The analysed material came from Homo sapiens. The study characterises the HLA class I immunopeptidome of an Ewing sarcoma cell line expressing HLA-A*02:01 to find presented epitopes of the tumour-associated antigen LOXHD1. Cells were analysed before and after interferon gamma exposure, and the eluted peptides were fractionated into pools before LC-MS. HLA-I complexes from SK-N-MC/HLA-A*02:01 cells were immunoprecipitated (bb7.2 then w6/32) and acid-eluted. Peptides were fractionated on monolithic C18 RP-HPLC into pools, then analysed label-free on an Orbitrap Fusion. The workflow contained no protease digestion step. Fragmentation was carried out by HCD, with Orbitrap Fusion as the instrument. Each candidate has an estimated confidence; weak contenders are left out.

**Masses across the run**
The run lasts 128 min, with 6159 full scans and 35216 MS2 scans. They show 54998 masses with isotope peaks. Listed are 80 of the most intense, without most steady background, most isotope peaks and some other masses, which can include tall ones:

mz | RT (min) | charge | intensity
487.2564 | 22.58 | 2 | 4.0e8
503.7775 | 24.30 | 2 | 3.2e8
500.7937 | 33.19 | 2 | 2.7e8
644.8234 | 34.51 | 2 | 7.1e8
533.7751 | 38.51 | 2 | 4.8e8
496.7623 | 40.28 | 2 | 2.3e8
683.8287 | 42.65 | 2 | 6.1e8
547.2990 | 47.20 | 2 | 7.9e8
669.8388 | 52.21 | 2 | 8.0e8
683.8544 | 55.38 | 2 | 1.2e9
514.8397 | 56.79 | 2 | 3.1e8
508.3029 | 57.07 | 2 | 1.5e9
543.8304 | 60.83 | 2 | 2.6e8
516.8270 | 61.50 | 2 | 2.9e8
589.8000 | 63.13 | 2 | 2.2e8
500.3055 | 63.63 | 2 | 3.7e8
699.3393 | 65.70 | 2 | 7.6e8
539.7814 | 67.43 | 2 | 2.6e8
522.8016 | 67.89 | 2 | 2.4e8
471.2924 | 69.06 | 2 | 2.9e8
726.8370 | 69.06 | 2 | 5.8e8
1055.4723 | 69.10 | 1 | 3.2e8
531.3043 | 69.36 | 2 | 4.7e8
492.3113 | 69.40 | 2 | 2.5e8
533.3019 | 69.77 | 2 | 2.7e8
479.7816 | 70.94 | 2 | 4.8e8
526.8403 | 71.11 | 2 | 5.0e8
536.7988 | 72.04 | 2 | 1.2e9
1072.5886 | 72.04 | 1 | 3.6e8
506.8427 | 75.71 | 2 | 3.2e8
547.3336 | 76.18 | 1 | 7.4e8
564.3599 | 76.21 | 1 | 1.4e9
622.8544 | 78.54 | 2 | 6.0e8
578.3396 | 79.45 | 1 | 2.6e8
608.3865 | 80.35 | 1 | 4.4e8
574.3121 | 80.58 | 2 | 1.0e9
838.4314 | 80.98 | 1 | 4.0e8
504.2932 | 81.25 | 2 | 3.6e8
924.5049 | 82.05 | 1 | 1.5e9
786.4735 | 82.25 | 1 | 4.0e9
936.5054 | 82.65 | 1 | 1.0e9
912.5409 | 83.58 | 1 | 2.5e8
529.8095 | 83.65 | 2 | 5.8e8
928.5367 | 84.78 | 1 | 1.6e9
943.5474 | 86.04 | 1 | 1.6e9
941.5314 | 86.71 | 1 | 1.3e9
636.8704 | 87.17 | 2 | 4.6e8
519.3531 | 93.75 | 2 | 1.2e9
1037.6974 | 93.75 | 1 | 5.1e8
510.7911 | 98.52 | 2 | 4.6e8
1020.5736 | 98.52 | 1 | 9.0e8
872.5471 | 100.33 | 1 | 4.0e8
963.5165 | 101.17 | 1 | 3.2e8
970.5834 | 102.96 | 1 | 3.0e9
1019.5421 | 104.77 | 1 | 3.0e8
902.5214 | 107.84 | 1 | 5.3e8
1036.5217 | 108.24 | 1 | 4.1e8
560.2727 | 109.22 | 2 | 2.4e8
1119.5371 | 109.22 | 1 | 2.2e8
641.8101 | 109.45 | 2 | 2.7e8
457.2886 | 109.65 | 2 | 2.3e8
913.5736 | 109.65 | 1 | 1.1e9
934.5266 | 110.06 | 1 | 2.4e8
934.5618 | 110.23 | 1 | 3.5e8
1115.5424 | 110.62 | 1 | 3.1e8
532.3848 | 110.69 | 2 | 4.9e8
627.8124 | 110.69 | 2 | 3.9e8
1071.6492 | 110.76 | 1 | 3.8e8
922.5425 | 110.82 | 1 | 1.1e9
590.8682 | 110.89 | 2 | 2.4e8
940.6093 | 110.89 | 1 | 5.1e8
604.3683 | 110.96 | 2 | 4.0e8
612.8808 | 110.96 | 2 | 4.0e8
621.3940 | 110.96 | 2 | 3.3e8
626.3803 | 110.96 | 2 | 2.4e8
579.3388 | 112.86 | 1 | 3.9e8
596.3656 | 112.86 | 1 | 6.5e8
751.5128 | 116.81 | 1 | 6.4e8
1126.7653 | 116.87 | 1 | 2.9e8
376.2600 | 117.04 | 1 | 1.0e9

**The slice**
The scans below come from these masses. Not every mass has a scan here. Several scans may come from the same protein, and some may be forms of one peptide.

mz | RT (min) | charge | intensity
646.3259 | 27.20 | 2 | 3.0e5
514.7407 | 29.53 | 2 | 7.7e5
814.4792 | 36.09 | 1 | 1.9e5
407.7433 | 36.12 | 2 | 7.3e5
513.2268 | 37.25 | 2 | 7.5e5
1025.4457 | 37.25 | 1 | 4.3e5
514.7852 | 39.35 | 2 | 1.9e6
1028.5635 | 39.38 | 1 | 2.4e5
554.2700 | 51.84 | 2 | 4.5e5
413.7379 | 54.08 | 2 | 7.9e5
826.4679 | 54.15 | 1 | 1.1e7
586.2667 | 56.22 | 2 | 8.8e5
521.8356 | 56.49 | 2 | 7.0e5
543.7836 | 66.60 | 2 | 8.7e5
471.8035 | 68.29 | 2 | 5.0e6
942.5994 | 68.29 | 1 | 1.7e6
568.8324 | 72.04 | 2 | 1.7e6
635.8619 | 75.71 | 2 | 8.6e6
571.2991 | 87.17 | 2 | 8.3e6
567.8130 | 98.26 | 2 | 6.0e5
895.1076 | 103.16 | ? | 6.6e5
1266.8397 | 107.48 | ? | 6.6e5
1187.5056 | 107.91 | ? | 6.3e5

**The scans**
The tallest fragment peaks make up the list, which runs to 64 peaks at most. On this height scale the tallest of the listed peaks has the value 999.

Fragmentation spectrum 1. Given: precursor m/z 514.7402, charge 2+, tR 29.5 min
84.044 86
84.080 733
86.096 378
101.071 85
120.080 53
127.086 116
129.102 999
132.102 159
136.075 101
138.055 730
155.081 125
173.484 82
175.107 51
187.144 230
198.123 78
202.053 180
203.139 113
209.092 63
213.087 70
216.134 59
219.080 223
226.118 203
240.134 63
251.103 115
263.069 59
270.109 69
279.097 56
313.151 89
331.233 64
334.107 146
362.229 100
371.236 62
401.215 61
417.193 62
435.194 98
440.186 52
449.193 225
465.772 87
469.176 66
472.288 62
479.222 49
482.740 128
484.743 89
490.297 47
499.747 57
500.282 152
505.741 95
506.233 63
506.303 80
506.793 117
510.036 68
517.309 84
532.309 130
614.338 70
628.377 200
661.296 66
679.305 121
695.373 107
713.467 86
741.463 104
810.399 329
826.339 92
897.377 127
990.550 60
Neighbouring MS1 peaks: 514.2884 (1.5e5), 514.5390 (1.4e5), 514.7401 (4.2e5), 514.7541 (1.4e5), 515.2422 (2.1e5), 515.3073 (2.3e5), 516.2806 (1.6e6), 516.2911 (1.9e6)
Sequences that fit: {"AM(ox)DYSNKAL": 0.99}
Ion assignments: 84.080 is K-17 immonium, 86.096 is L/I immonium, 132.102 is y1, 136.075 is Y immonium, 155.081 is b2-64, 203.139 is y2, 219.080 is b2, 270.109 is b3-64, 331.233 is y3, 334.107 is b3, 401.215 is int SNKA, 440.186 is b8-18^2+, 449.193 is b8^2+, 479.222 is y8^2+, 482.740 is precursor-64^2+, 532.309 is y5, 695.373 is y6, 810.399 is y7, 826.339 is b7, 897.377 is b8

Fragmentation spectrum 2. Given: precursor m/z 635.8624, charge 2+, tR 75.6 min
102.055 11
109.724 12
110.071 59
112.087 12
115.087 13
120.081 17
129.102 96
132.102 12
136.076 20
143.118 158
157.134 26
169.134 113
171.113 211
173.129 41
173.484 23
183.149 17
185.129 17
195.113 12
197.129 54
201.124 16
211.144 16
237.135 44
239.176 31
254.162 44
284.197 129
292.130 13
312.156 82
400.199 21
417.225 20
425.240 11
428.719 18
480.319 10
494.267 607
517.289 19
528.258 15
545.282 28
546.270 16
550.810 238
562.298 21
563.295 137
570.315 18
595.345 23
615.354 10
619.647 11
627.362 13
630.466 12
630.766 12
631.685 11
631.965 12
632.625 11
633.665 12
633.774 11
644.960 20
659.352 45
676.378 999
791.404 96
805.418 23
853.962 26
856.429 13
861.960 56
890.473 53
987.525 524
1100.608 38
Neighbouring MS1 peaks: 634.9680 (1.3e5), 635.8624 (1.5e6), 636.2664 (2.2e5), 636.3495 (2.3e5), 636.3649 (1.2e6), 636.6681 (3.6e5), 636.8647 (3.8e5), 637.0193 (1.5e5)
Sequences that fit: {"AVLPVDPRYQL": 0.99}
Ion assignments: 112.087 is R-17 immonium, 132.102 is y1, 136.076 is Y immonium, 143.118 is a2, 169.134 is int PV-28, 171.113 is b2, 183.149 is int LP-28, 197.129 is int PV, 211.144 is int LP, 254.162 is int PR, 284.197 is b3, 292.130 is int YQ, 312.156 is int PVD, 417.225 is int PRY, 425.240 is int LPVD, 480.319 is b5, 494.267 is y8^2+, 545.282 is int PRYQ, 550.810 is y9^2+, 562.298 is y4-17, 570.315 is b10^2+, 595.345 is b6, 659.352 is y5-17, 676.378 is y5, 791.404 is y6, 890.473 is y7, 987.525 is y8, 1100.608 is y9

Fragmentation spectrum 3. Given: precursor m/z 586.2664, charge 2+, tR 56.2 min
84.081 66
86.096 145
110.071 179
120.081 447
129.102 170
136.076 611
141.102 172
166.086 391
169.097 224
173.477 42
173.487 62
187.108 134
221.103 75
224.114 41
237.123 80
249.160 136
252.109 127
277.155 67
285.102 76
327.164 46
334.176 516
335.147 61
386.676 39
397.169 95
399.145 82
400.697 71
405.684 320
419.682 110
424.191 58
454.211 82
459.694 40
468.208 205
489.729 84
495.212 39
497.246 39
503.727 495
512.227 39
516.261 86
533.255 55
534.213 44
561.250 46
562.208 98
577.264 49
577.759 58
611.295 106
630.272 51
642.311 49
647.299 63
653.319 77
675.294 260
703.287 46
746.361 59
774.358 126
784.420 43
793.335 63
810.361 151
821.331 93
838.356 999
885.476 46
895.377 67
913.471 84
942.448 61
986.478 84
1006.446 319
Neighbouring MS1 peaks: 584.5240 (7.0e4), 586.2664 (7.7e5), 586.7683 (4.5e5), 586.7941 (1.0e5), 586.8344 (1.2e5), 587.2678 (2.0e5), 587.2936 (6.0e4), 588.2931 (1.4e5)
Sequences that fit: {"YLM(ox)HNYPAF": 0.99}
Ion assignments: 86.096 is L/I immonium, 110.071 is H immonium, 120.081 is F immonium, 136.076 is Y immonium, 141.102 is int PA-28, 166.086 is y1, 169.097 is int PA, 224.114 is int HN-28, 237.123 is y2, 249.160 is a2, 252.109 is int HN, 277.155 is b2, 285.102 is int M(ox)H, 334.176 is y3, 399.145 is int M(ox)HN, 419.682 is b6^2+, 424.191 is b3, 459.694 is b7-17^2+, 468.208 is b7^2+, 495.212 is b8-17^2+, 503.727 is b8^2+, 512.227 is int LM(ox)HN, 533.255 is a4, 561.250 is b4, 562.208 is int M(ox)HNY, 577.264 is precursor-18^2+, 611.295 is b5-64, 647.299 is a5, 675.294 is b5, 774.358 is b6-64, 810.361 is a6, 821.331 is b6-17, 838.356 is b6, 895.377 is y7, 942.448 is b8-64, 1006.446 is b8

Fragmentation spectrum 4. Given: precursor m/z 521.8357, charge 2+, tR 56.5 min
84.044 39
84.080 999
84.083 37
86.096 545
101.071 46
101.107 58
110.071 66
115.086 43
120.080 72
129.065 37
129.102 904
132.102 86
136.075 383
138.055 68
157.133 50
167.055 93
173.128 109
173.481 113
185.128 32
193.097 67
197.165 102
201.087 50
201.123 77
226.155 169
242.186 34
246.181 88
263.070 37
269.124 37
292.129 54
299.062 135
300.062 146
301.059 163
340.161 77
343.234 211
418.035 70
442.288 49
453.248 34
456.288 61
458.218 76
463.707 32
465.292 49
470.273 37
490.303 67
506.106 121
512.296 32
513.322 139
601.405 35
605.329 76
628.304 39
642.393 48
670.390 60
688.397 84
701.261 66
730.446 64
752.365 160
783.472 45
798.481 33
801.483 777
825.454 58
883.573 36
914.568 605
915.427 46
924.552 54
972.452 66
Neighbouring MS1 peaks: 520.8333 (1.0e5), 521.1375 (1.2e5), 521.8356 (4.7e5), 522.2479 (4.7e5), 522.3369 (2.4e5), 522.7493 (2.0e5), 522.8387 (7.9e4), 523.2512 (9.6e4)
Sequences that fit: {"KLAERISLI": 0.50, "KIASIRELI": 0.50}
Another sequence also explains some of the peaks.
Ion assignments, assuming the first: 84.044 is E-18 immonium, 84.080 is K-17 immonium, 86.096 is L/I immonium, 101.107 is a1, 132.102 is y1, 242.186 is b2, 456.288 is b8^2+, 470.273 is int LAER, 513.322 is precursor-17^2+, 601.405 is y5, 730.446 is y6, 783.472 is y7-18, 798.481 is b7, 801.483 is y7, 914.568 is y8
Probably co-isolated: AGYM(ox)DFPKV, 2+, precursor 522.25. Ions: 129.065 is b2, 246.181 is y2, 292.129 is b3, 343.234 is y3, 490.303 is y4, 605.329 is y5, 701.261 is b6, 752.365 is y6, 915.427 is y7, 972.452 is y8

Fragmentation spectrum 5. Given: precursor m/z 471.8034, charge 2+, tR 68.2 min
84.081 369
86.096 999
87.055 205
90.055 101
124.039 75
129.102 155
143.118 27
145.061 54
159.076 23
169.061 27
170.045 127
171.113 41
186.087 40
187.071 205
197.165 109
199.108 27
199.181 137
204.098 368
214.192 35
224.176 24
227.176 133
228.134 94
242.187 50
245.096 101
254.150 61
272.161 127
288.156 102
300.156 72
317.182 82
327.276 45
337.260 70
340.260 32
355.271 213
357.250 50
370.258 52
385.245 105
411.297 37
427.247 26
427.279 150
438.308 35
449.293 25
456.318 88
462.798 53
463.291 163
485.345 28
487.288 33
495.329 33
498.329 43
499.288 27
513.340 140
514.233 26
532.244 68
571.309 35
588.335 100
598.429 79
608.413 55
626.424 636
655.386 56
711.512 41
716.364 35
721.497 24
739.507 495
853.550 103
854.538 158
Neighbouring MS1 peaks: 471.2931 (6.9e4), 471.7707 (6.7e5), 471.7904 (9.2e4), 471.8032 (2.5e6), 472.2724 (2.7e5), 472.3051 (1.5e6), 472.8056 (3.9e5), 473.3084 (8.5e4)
Sequences that fit: {"KLITGLLNA": 0.99}
Ion assignments: 84.081 is K-17 immonium, 86.096 is L/I immonium, 87.055 is N immonium, 90.055 is y1, 143.118 is int GL-28, 159.076 is int TG, 171.113 is int GL, 186.087 is y2-18, 187.071 is y2-17, 204.098 is y2, 214.192 is a2, 224.176 is b2-18, 228.134 is int LN, 242.187 is b2, 254.150 is int ITG-18, 272.161 is int ITG, 300.156 is y3-17, 317.182 is y3, 327.276 is a3, 337.260 is b3-18, 355.271 is b3, 370.258 is b7^2+, 385.245 is int LITG, 427.279 is b8^2+, 438.308 is b4-18, 456.318 is b4, 462.798 is precursor-18^2+, 463.291 is precursor-17^2+, 485.345 is a5, 487.288 is y5, 495.329 is b5-18, 513.340 is b5, 571.309 is y6-17, 588.335 is y6, 598.429 is a6, 608.413 is b6-18, 626.424 is b6, 711.512 is a7, 721.497 is b7-18, 739.507 is b7, 853.550 is b8
Probably co-isolated: LLIAPM(ox)PTA, 2+, precursor 471.77. Ions: 227.176 is b2, 288.156 is y3, 340.260 is b3, 411.297 is b4, 532.244 is y5, 655.386 is b6, 716.364 is y7

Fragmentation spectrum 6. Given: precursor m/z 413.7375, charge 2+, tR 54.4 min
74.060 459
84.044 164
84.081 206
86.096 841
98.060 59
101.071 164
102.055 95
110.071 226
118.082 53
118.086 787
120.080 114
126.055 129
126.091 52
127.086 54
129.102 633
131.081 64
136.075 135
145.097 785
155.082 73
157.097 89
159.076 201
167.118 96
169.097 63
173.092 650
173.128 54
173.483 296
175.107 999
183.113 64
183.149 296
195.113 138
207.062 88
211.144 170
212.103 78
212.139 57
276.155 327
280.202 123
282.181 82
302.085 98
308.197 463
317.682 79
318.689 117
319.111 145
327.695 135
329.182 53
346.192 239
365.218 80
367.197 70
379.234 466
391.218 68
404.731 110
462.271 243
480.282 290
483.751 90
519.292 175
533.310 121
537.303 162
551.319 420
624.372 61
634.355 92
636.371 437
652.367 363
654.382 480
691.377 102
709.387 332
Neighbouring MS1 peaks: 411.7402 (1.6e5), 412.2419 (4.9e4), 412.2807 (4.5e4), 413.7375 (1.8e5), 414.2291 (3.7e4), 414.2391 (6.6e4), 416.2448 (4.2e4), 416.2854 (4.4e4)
Sequences that fit: {"TAPPIATGV": 0.99}
Ion assignments: 74.060 is a1, 86.096 is L/I immonium, 118.086 is y1, 131.081 is int TG-28, 145.097 is a2, 155.082 is b2-18, 157.097 is y2-18, 159.076 is int TG, 167.118 is int PP-28, 169.097 is int AP, 173.092 is b2, 175.107 is y2, 183.149 is int PI-28, 195.113 is int PP, 211.144 is int PI, 276.155 is y3, 282.181 is int PIA, 308.197 is int PPI, 329.182 is y4-18, 367.197 is b4, 379.234 is int APPI, 404.731 is precursor-18^2+, 462.271 is b5-18, 480.282 is b5, 533.310 is b6-18, 537.303 is int PPIATG, 551.319 is b6, 624.372 is a7, 634.355 is b7-18, 636.371 is y7-18, 652.367 is b7, 654.382 is y7, 691.377 is b8-18, 709.387 is b8

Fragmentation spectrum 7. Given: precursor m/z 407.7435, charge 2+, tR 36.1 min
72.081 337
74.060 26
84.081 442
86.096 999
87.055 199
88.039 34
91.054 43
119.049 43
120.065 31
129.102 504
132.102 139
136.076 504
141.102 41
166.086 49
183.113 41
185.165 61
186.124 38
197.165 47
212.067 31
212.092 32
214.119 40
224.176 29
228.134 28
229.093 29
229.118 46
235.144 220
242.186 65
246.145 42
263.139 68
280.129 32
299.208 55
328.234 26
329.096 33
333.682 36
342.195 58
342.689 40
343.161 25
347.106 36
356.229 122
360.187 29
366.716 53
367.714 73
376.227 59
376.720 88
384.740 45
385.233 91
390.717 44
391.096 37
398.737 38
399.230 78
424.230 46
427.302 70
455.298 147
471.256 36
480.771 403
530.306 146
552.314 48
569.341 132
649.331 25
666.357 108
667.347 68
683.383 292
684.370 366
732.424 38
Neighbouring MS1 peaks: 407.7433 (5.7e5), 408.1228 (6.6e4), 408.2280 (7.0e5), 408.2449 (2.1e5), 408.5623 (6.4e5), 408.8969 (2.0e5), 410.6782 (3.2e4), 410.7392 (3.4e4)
Sequences that fit: {"KLGGVNNI": 0.99}
Ion assignments: 72.081 is V immonium, 84.081 is K-17 immonium, 86.096 is L/I immonium, 87.055 is N immonium, 132.102 is y1, 214.119 is int GGV, 224.176 is b2-18, 228.134 is y2-18, 229.118 is y2-17, 242.186 is b2, 246.145 is y2, 299.208 is b3, 328.234 is a4, 333.682 is b7-17^2+, 342.195 is b7^2+, 343.161 is y3-17, 356.229 is b4, 360.187 is y3, 398.737 is precursor-18^2+, 399.230 is precursor-17^2+, 427.302 is a5, 455.298 is b5, 552.314 is b6-17, 569.341 is b6, 666.357 is b7-17, 683.383 is b7

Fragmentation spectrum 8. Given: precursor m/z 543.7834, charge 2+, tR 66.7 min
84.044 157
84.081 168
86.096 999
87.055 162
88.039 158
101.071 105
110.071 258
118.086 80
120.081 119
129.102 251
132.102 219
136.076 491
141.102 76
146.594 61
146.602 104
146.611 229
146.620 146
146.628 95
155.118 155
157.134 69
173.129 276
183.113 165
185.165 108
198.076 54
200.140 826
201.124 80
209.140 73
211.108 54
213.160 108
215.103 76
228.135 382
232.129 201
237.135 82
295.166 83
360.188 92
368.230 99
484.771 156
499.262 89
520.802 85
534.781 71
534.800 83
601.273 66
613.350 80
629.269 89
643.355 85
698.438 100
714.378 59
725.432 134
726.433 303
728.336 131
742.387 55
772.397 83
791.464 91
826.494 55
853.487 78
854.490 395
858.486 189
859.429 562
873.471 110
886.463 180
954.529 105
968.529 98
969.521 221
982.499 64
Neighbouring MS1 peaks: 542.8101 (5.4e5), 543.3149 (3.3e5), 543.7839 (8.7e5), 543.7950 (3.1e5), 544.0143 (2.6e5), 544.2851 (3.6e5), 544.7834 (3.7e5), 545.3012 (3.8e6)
Sequences that fit: {"NLSEFQHVI": 0.99}
Ion assignments: 84.044 is E-18 immonium, 86.096 is L/I immonium, 87.055 is a1, 101.071 is Q immonium, 110.071 is H immonium, 120.081 is F immonium, 132.102 is y1, 200.140 is a2, 211.108 is b2-17, 213.160 is y2-18, 228.135 is b2, 368.230 is y3, 534.781 is precursor-18^2+, 643.355 is y5, 772.397 is y6, 859.429 is y7
Probably co-isolated: NLDRLIQNV, 2+, precursor 542.81. Ions: 118.086 is y1, 232.129 is y2, 360.188 is y3, 499.262 is b4, 725.432 is b6, 853.487 is b7

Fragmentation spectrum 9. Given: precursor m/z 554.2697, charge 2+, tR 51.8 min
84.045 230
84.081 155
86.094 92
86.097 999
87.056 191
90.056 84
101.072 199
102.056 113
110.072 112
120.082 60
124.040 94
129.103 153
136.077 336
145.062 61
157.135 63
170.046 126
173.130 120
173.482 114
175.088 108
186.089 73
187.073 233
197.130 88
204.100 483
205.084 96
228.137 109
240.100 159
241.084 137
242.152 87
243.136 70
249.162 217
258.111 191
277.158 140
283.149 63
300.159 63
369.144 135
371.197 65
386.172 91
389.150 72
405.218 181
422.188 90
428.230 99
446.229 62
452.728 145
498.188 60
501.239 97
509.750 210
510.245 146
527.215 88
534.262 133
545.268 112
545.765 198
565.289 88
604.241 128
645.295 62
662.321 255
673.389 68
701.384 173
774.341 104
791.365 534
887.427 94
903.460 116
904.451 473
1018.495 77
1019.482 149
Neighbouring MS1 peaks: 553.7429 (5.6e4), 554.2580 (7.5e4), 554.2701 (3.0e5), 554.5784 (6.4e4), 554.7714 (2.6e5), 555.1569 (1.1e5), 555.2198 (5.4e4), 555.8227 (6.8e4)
Sequences that fit: {"YLQEQELNA": 0.99}
Ion assignments: 84.045 is E-18 immonium, 86.097 is L/I immonium, 87.056 is N immonium, 90.056 is y1, 101.072 is Q immonium, 102.056 is E immonium, 136.077 is Y immonium, 186.089 is y2-18, 187.073 is y2-17, 204.100 is y2, 228.137 is int LN, 240.100 is int QE-18, 242.152 is int LQ, 243.136 is int EL, 249.162 is a2, 258.111 is int QE, 277.158 is b2, 300.159 is y3-17, 371.197 is int LQE, 386.172 is int QEQ, 405.218 is b3, 446.229 is y4, 534.262 is b4, 545.268 is precursor-18^2+, 545.765 is precursor-17^2+, 645.295 is b5-17, 662.321 is b5, 774.341 is b6-17, 791.365 is b6, 887.427 is b7-17, 904.451 is b7, 1018.495 is b8

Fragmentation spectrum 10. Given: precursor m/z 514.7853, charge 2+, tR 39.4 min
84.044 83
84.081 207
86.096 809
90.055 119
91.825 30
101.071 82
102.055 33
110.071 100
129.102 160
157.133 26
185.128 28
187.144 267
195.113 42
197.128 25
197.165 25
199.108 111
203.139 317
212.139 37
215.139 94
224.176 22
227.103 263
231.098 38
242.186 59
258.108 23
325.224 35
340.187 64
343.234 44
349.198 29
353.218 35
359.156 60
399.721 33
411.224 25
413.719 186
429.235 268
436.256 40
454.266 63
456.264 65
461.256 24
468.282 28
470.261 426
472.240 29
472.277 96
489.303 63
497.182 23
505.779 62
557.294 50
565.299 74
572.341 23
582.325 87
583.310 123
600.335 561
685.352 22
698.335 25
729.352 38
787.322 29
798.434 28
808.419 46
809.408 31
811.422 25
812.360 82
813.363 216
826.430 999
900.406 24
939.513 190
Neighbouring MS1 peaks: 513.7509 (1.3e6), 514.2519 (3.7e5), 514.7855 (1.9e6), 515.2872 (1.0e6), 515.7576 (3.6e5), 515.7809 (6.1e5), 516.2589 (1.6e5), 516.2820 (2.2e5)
Sequences that fit: {"KLTEQPELA": 0.99}
Ion assignments: 84.044 is E-18 immonium, 84.081 is K-17 immonium, 86.096 is L/I immonium, 90.055 is y1, 101.071 is Q immonium, 102.055 is E immonium, 185.128 is y2-18, 187.144 is int LT-28, 197.128 is int LT-18, 199.108 is int PE-28, 203.139 is y2, 215.139 is int LT, 224.176 is b2-18, 227.103 is int PE, 231.098 is int TE, 242.186 is b2, 258.108 is int EQ, 325.224 is b3-18, 340.187 is int PEL, 343.234 is b3, 349.198 is b6^2+, 359.156 is int TEQ, 411.224 is y4-18, 413.719 is b7^2+, 429.235 is y4, 454.266 is b4-18, 461.256 is b8-18^2+, 470.261 is b8^2+, 472.240 is int LTEQ, 472.277 is b4, 505.779 is precursor-18^2+, 557.294 is y5, 572.341 is a5, 582.325 is b5-18, 583.310 is b5-17, 600.335 is b5, 798.434 is a7, 808.419 is b7-18, 809.408 is b7-17, 826.430 is b7, 939.513 is b8

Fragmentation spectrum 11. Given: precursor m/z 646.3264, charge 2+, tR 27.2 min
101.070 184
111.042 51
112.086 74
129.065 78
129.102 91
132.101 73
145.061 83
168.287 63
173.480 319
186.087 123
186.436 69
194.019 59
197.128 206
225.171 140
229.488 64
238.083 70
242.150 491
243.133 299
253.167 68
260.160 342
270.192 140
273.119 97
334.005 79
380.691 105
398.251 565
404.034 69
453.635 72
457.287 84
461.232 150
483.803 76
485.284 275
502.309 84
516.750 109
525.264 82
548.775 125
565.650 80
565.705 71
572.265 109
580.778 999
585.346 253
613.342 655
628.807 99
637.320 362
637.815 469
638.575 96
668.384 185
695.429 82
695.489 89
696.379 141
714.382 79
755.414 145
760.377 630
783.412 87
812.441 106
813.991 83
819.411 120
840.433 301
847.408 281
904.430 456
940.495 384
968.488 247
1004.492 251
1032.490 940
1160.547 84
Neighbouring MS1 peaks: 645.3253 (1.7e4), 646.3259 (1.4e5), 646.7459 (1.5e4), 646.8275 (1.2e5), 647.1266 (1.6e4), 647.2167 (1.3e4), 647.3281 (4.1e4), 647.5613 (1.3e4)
Sequences that fit: {"RLQSQM(ox)SGQQL": 0.99}
Ion assignments: 101.070 is Q immonium, 112.086 is R-17 immonium, 132.101 is y1, 145.061 is int SG, 186.087 is int GQ, 242.150 is y2-18, 243.133 is y2-17, 253.167 is b2-17, 260.160 is y2, 270.192 is b2, 273.119 is int SGQ, 380.691 is b6^2+, 398.251 is b3, 457.287 is a4, 485.284 is b4, 516.750 is b9^2+, 572.265 is b10-17^2+, 580.778 is b10^2+, 585.346 is a5, 613.342 is b5, 637.320 is precursor-18^2+, 637.815 is precursor-17^2+, 696.379 is b6-64, 760.377 is b6, 783.412 is b7-64, 819.411 is a7, 840.433 is b8-64, 847.408 is b7, 904.430 is b8, 968.488 is b9-64, 1004.492 is a9, 1032.490 is b9, 1160.547 is b10

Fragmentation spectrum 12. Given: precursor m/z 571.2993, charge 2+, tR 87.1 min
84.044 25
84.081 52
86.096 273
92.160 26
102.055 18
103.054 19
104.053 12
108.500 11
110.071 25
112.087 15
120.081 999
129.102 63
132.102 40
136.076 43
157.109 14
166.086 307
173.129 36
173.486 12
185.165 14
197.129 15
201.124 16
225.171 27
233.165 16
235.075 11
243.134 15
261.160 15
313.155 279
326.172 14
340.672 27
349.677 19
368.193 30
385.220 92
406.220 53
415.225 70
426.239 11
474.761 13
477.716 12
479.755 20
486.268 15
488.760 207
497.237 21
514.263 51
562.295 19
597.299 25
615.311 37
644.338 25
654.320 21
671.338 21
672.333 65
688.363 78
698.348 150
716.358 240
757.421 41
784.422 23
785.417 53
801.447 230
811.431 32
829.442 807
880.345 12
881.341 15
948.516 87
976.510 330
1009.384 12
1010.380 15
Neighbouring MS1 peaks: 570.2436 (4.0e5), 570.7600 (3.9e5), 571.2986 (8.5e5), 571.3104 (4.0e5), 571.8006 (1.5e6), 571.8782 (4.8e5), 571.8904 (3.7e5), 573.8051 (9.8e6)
Sequences that fit: {"RLDETTLFF": 0.99}
Ion assignments: 84.044 is E-18 immonium, 86.096 is L/I immonium, 102.055 is E immonium, 112.087 is R-17 immonium, 120.081 is F immonium, 166.086 is y1, 233.165 is int LF-28, 261.160 is int LF, 313.155 is y2, 349.677 is b6-18^2+, 368.193 is b3-17, 385.220 is b3, 406.220 is b7-18^2+, 415.225 is b7^2+, 426.239 is y3, 479.755 is b8-18^2+, 486.268 is a4, 488.760 is b8^2+, 497.237 is b4-17, 514.263 is b4, 562.295 is precursor-18^2+, 597.299 is b5-18, 615.311 is b5, 688.363 is a6, 698.348 is b6-18, 716.358 is b6, 801.447 is a7, 811.431 is b7-18, 829.442 is b7, 948.516 is a8, 976.510 is b8

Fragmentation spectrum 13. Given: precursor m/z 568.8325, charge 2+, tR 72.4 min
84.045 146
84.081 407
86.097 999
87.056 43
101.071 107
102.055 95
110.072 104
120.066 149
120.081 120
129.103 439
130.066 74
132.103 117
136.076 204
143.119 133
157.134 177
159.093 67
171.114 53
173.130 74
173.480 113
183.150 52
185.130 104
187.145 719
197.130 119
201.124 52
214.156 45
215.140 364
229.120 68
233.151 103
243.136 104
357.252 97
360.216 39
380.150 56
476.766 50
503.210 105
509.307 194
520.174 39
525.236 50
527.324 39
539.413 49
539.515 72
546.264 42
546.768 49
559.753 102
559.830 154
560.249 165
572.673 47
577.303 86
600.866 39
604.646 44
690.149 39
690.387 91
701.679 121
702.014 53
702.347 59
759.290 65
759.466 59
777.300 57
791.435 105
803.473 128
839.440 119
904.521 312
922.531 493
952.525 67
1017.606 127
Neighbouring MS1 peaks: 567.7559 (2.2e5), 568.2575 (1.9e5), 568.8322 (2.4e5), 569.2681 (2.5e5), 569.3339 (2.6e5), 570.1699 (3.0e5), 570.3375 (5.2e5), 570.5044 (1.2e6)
Sequences that fit: {"TLYDKGLLLT": 0.95}
Ion assignments: 84.081 is K-17 immonium, 86.097 is L/I immonium, 102.055 is y1-18, 120.066 is y1, 136.076 is Y immonium, 143.119 is int GL-28, 171.114 is int GL, 187.145 is a2, 197.130 is b2-18, 215.140 is b2, 233.151 is y2, 509.307 is b9^2+, 559.830 is precursor-18^2+, 759.466 is y7, 791.435 is b7, 904.521 is b8, 922.531 is y8, 1017.606 is b9

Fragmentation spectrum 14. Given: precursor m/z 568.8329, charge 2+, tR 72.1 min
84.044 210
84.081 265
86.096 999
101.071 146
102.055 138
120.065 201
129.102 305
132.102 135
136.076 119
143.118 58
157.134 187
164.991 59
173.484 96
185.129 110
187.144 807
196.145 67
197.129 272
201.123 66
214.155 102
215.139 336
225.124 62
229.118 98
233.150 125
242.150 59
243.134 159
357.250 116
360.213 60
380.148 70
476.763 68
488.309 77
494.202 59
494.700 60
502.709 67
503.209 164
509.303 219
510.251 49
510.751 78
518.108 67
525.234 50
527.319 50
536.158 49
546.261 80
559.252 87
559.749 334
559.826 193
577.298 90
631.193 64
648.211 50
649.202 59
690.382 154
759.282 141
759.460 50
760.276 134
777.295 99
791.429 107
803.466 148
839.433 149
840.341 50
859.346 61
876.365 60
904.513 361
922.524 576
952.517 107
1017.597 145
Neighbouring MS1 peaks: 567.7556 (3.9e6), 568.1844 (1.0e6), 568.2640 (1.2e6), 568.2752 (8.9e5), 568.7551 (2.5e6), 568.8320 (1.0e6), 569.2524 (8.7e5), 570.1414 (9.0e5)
Same precursor as scan 13 and at about the same time. Recurring here: that scan's b7, b8, b9, b9^2+, y1, y2, y7 and y8.
Sequences that fit: {"TLYDKGLLLT": 0.99}
Ion assignments: 84.081 is K-17 immonium, 86.096 is L/I immonium, 102.055 is y1-18, 120.065 is y1, 136.076 is Y immonium, 187.144 is a2, 197.129 is b2-18, 215.139 is b2, 233.150 is y2, 509.303 is b9^2+, 559.826 is precursor-18^2+, 759.460 is y7, 791.429 is b7, 904.513 is b8, 922.524 is y8, 1017.597 is b9

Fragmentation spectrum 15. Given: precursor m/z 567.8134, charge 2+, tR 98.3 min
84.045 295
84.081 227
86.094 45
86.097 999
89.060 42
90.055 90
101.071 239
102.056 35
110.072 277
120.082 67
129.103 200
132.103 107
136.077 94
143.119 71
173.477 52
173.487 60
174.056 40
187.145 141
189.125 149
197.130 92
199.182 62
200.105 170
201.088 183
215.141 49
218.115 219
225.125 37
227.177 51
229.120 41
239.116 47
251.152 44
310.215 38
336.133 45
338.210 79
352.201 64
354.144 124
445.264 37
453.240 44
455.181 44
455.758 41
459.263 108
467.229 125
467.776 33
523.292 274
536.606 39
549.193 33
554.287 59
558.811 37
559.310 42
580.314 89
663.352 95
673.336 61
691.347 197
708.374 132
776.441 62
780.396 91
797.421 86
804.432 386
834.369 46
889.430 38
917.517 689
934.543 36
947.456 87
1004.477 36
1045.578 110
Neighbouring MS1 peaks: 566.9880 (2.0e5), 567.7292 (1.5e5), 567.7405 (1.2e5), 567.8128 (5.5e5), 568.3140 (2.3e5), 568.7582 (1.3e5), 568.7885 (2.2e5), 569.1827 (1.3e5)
Sequences that fit: {"(pyro)-QLIDTHLLQA": 0.99}
Ion assignments: 84.045 is a1, 86.097 is L/I immonium, 90.055 is y1, 101.071 is Q immonium, 110.072 is H immonium, 197.130 is a2, 199.182 is int LI-28, 200.105 is y2-18, 201.088 is y2-17, 218.115 is y2, 225.125 is b2, 227.177 is int LI, 229.120 is int ID, 239.116 is int TH, 251.152 is int HL, 310.215 is a3, 336.133 is int DTH-18, 338.210 is b3, 352.201 is int THL, 354.144 is int DTH, 453.240 is b4, 455.758 is y8^2+, 459.263 is b8^2+, 467.229 is int IDTH, 523.292 is b9^2+, 554.287 is b5, 558.811 is precursor-18^2+, 559.310 is precursor-18^2+ isotope, 663.352 is a6, 673.336 is b6-18, 691.347 is b6, 776.441 is a7, 780.396 is y7-17, 797.421 is y7, 804.432 is b7, 917.517 is b8, 1045.578 is b9

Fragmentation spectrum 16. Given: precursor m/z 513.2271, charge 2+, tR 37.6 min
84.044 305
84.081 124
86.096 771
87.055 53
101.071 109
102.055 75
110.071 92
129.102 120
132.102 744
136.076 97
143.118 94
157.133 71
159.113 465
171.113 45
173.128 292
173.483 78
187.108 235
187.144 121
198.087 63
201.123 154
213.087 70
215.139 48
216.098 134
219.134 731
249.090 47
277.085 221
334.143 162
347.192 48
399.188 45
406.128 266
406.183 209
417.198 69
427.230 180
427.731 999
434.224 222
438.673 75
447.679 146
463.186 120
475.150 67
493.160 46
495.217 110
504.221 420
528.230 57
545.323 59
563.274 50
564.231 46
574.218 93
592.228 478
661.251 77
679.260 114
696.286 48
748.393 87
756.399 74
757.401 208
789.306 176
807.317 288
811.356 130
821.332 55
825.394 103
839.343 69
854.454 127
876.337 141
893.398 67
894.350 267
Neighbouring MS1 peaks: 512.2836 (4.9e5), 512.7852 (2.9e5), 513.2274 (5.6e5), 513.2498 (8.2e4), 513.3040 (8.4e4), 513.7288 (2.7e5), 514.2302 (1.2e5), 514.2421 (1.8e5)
Sequences that fit: {"SVM(ox)EESQSL": 0.99}
Ion assignments: 84.044 is E-18 immonium, 86.096 is L/I immonium, 101.071 is Q immonium, 102.055 is E immonium, 132.102 is y1, 159.113 is a2, 187.108 is b2, 198.087 is int SQ-18, 201.123 is y2-18, 216.098 is int SQ, 219.134 is y2, 249.090 is int M(ox)E-28, 277.085 is int M(ox)E, 334.143 is b3, 347.192 is y3, 399.188 is b4-64, 406.128 is int M(ox)EE, 417.198 is y4-17, 434.224 is y4, 463.186 is b4, 493.160 is int M(ox)EES, 504.221 is precursor-18^2+, 528.230 is b5-64, 564.231 is a5, 574.218 is b5-18, 592.228 is b5, 661.251 is b6-18, 679.260 is b6, 789.306 is b7-18, 807.317 is b7, 821.332 is y7-18, 839.343 is y7, 876.337 is b8-18, 894.350 is b8

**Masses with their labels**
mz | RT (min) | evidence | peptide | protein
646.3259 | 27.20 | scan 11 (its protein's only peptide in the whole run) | RLQSQM(ox)SGQQL | COASY (rests on one peptide)
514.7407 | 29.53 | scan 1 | AM(ox)DYSNKAL | IFIT3
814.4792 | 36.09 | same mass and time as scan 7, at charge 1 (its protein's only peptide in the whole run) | KLGGVNNI | AGO2 (rests on one peptide)
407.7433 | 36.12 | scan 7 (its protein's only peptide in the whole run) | KLGGVNNI | AGO2 (rests on one peptide)
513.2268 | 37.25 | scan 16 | SVM(ox)EESQSL | LONRF1
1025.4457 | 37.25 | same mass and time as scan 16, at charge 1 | SVM(ox)EESQSL | LONRF1
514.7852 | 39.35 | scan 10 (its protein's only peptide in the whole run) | KLTEQPELA | DHFR (rests on one peptide)
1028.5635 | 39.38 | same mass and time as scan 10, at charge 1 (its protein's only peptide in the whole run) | KLTEQPELA | DHFR (rests on one peptide)
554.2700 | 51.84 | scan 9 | YLQEQELNA | USP38
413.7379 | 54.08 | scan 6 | TAPPIATGV | PRRC2C
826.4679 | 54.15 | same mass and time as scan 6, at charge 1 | TAPPIATGV | PRRC2C
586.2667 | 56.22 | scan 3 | YLM(ox)HNYPAF | PEG10
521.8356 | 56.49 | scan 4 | KLAERISLI (only a guess) | TMLHE, if the peptide is right
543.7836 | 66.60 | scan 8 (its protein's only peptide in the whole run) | NLSEFQHVI | CIB1 (rests on one peptide)
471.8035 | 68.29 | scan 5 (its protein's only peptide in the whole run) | KLITGLLNA | TOGARAM1 (rests on one peptide)
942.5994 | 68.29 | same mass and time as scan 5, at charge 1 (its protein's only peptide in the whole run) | KLITGLLNA | TOGARAM1 (rests on one peptide)
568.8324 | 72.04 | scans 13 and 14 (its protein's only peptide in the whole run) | TLYDKGLLLT | RIOX1 (rests on one peptide)
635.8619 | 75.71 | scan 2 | AVLPVDPRYQL | LONRF1
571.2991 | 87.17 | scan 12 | RLDETTLFF | TMLHE
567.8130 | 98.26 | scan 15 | (pyro)-QLIDTHLLQA | PRRC2C
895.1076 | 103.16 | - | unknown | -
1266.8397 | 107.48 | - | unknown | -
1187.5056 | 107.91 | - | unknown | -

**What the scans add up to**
- Scans 2 and 16: 2 peptides of LON peptidase N-terminal domain and RING finger protein 1 (LONRF1, Q17RB8). These scans cover residues 356-364 and 735-745 of its 773 residues.
- Scans 6 and 15: 2 peptides of Protein PRRC2C (PRRC2C, Q9Y520). These scans cover residues 2273-2281 and 2537-2546 of its 2896 residues.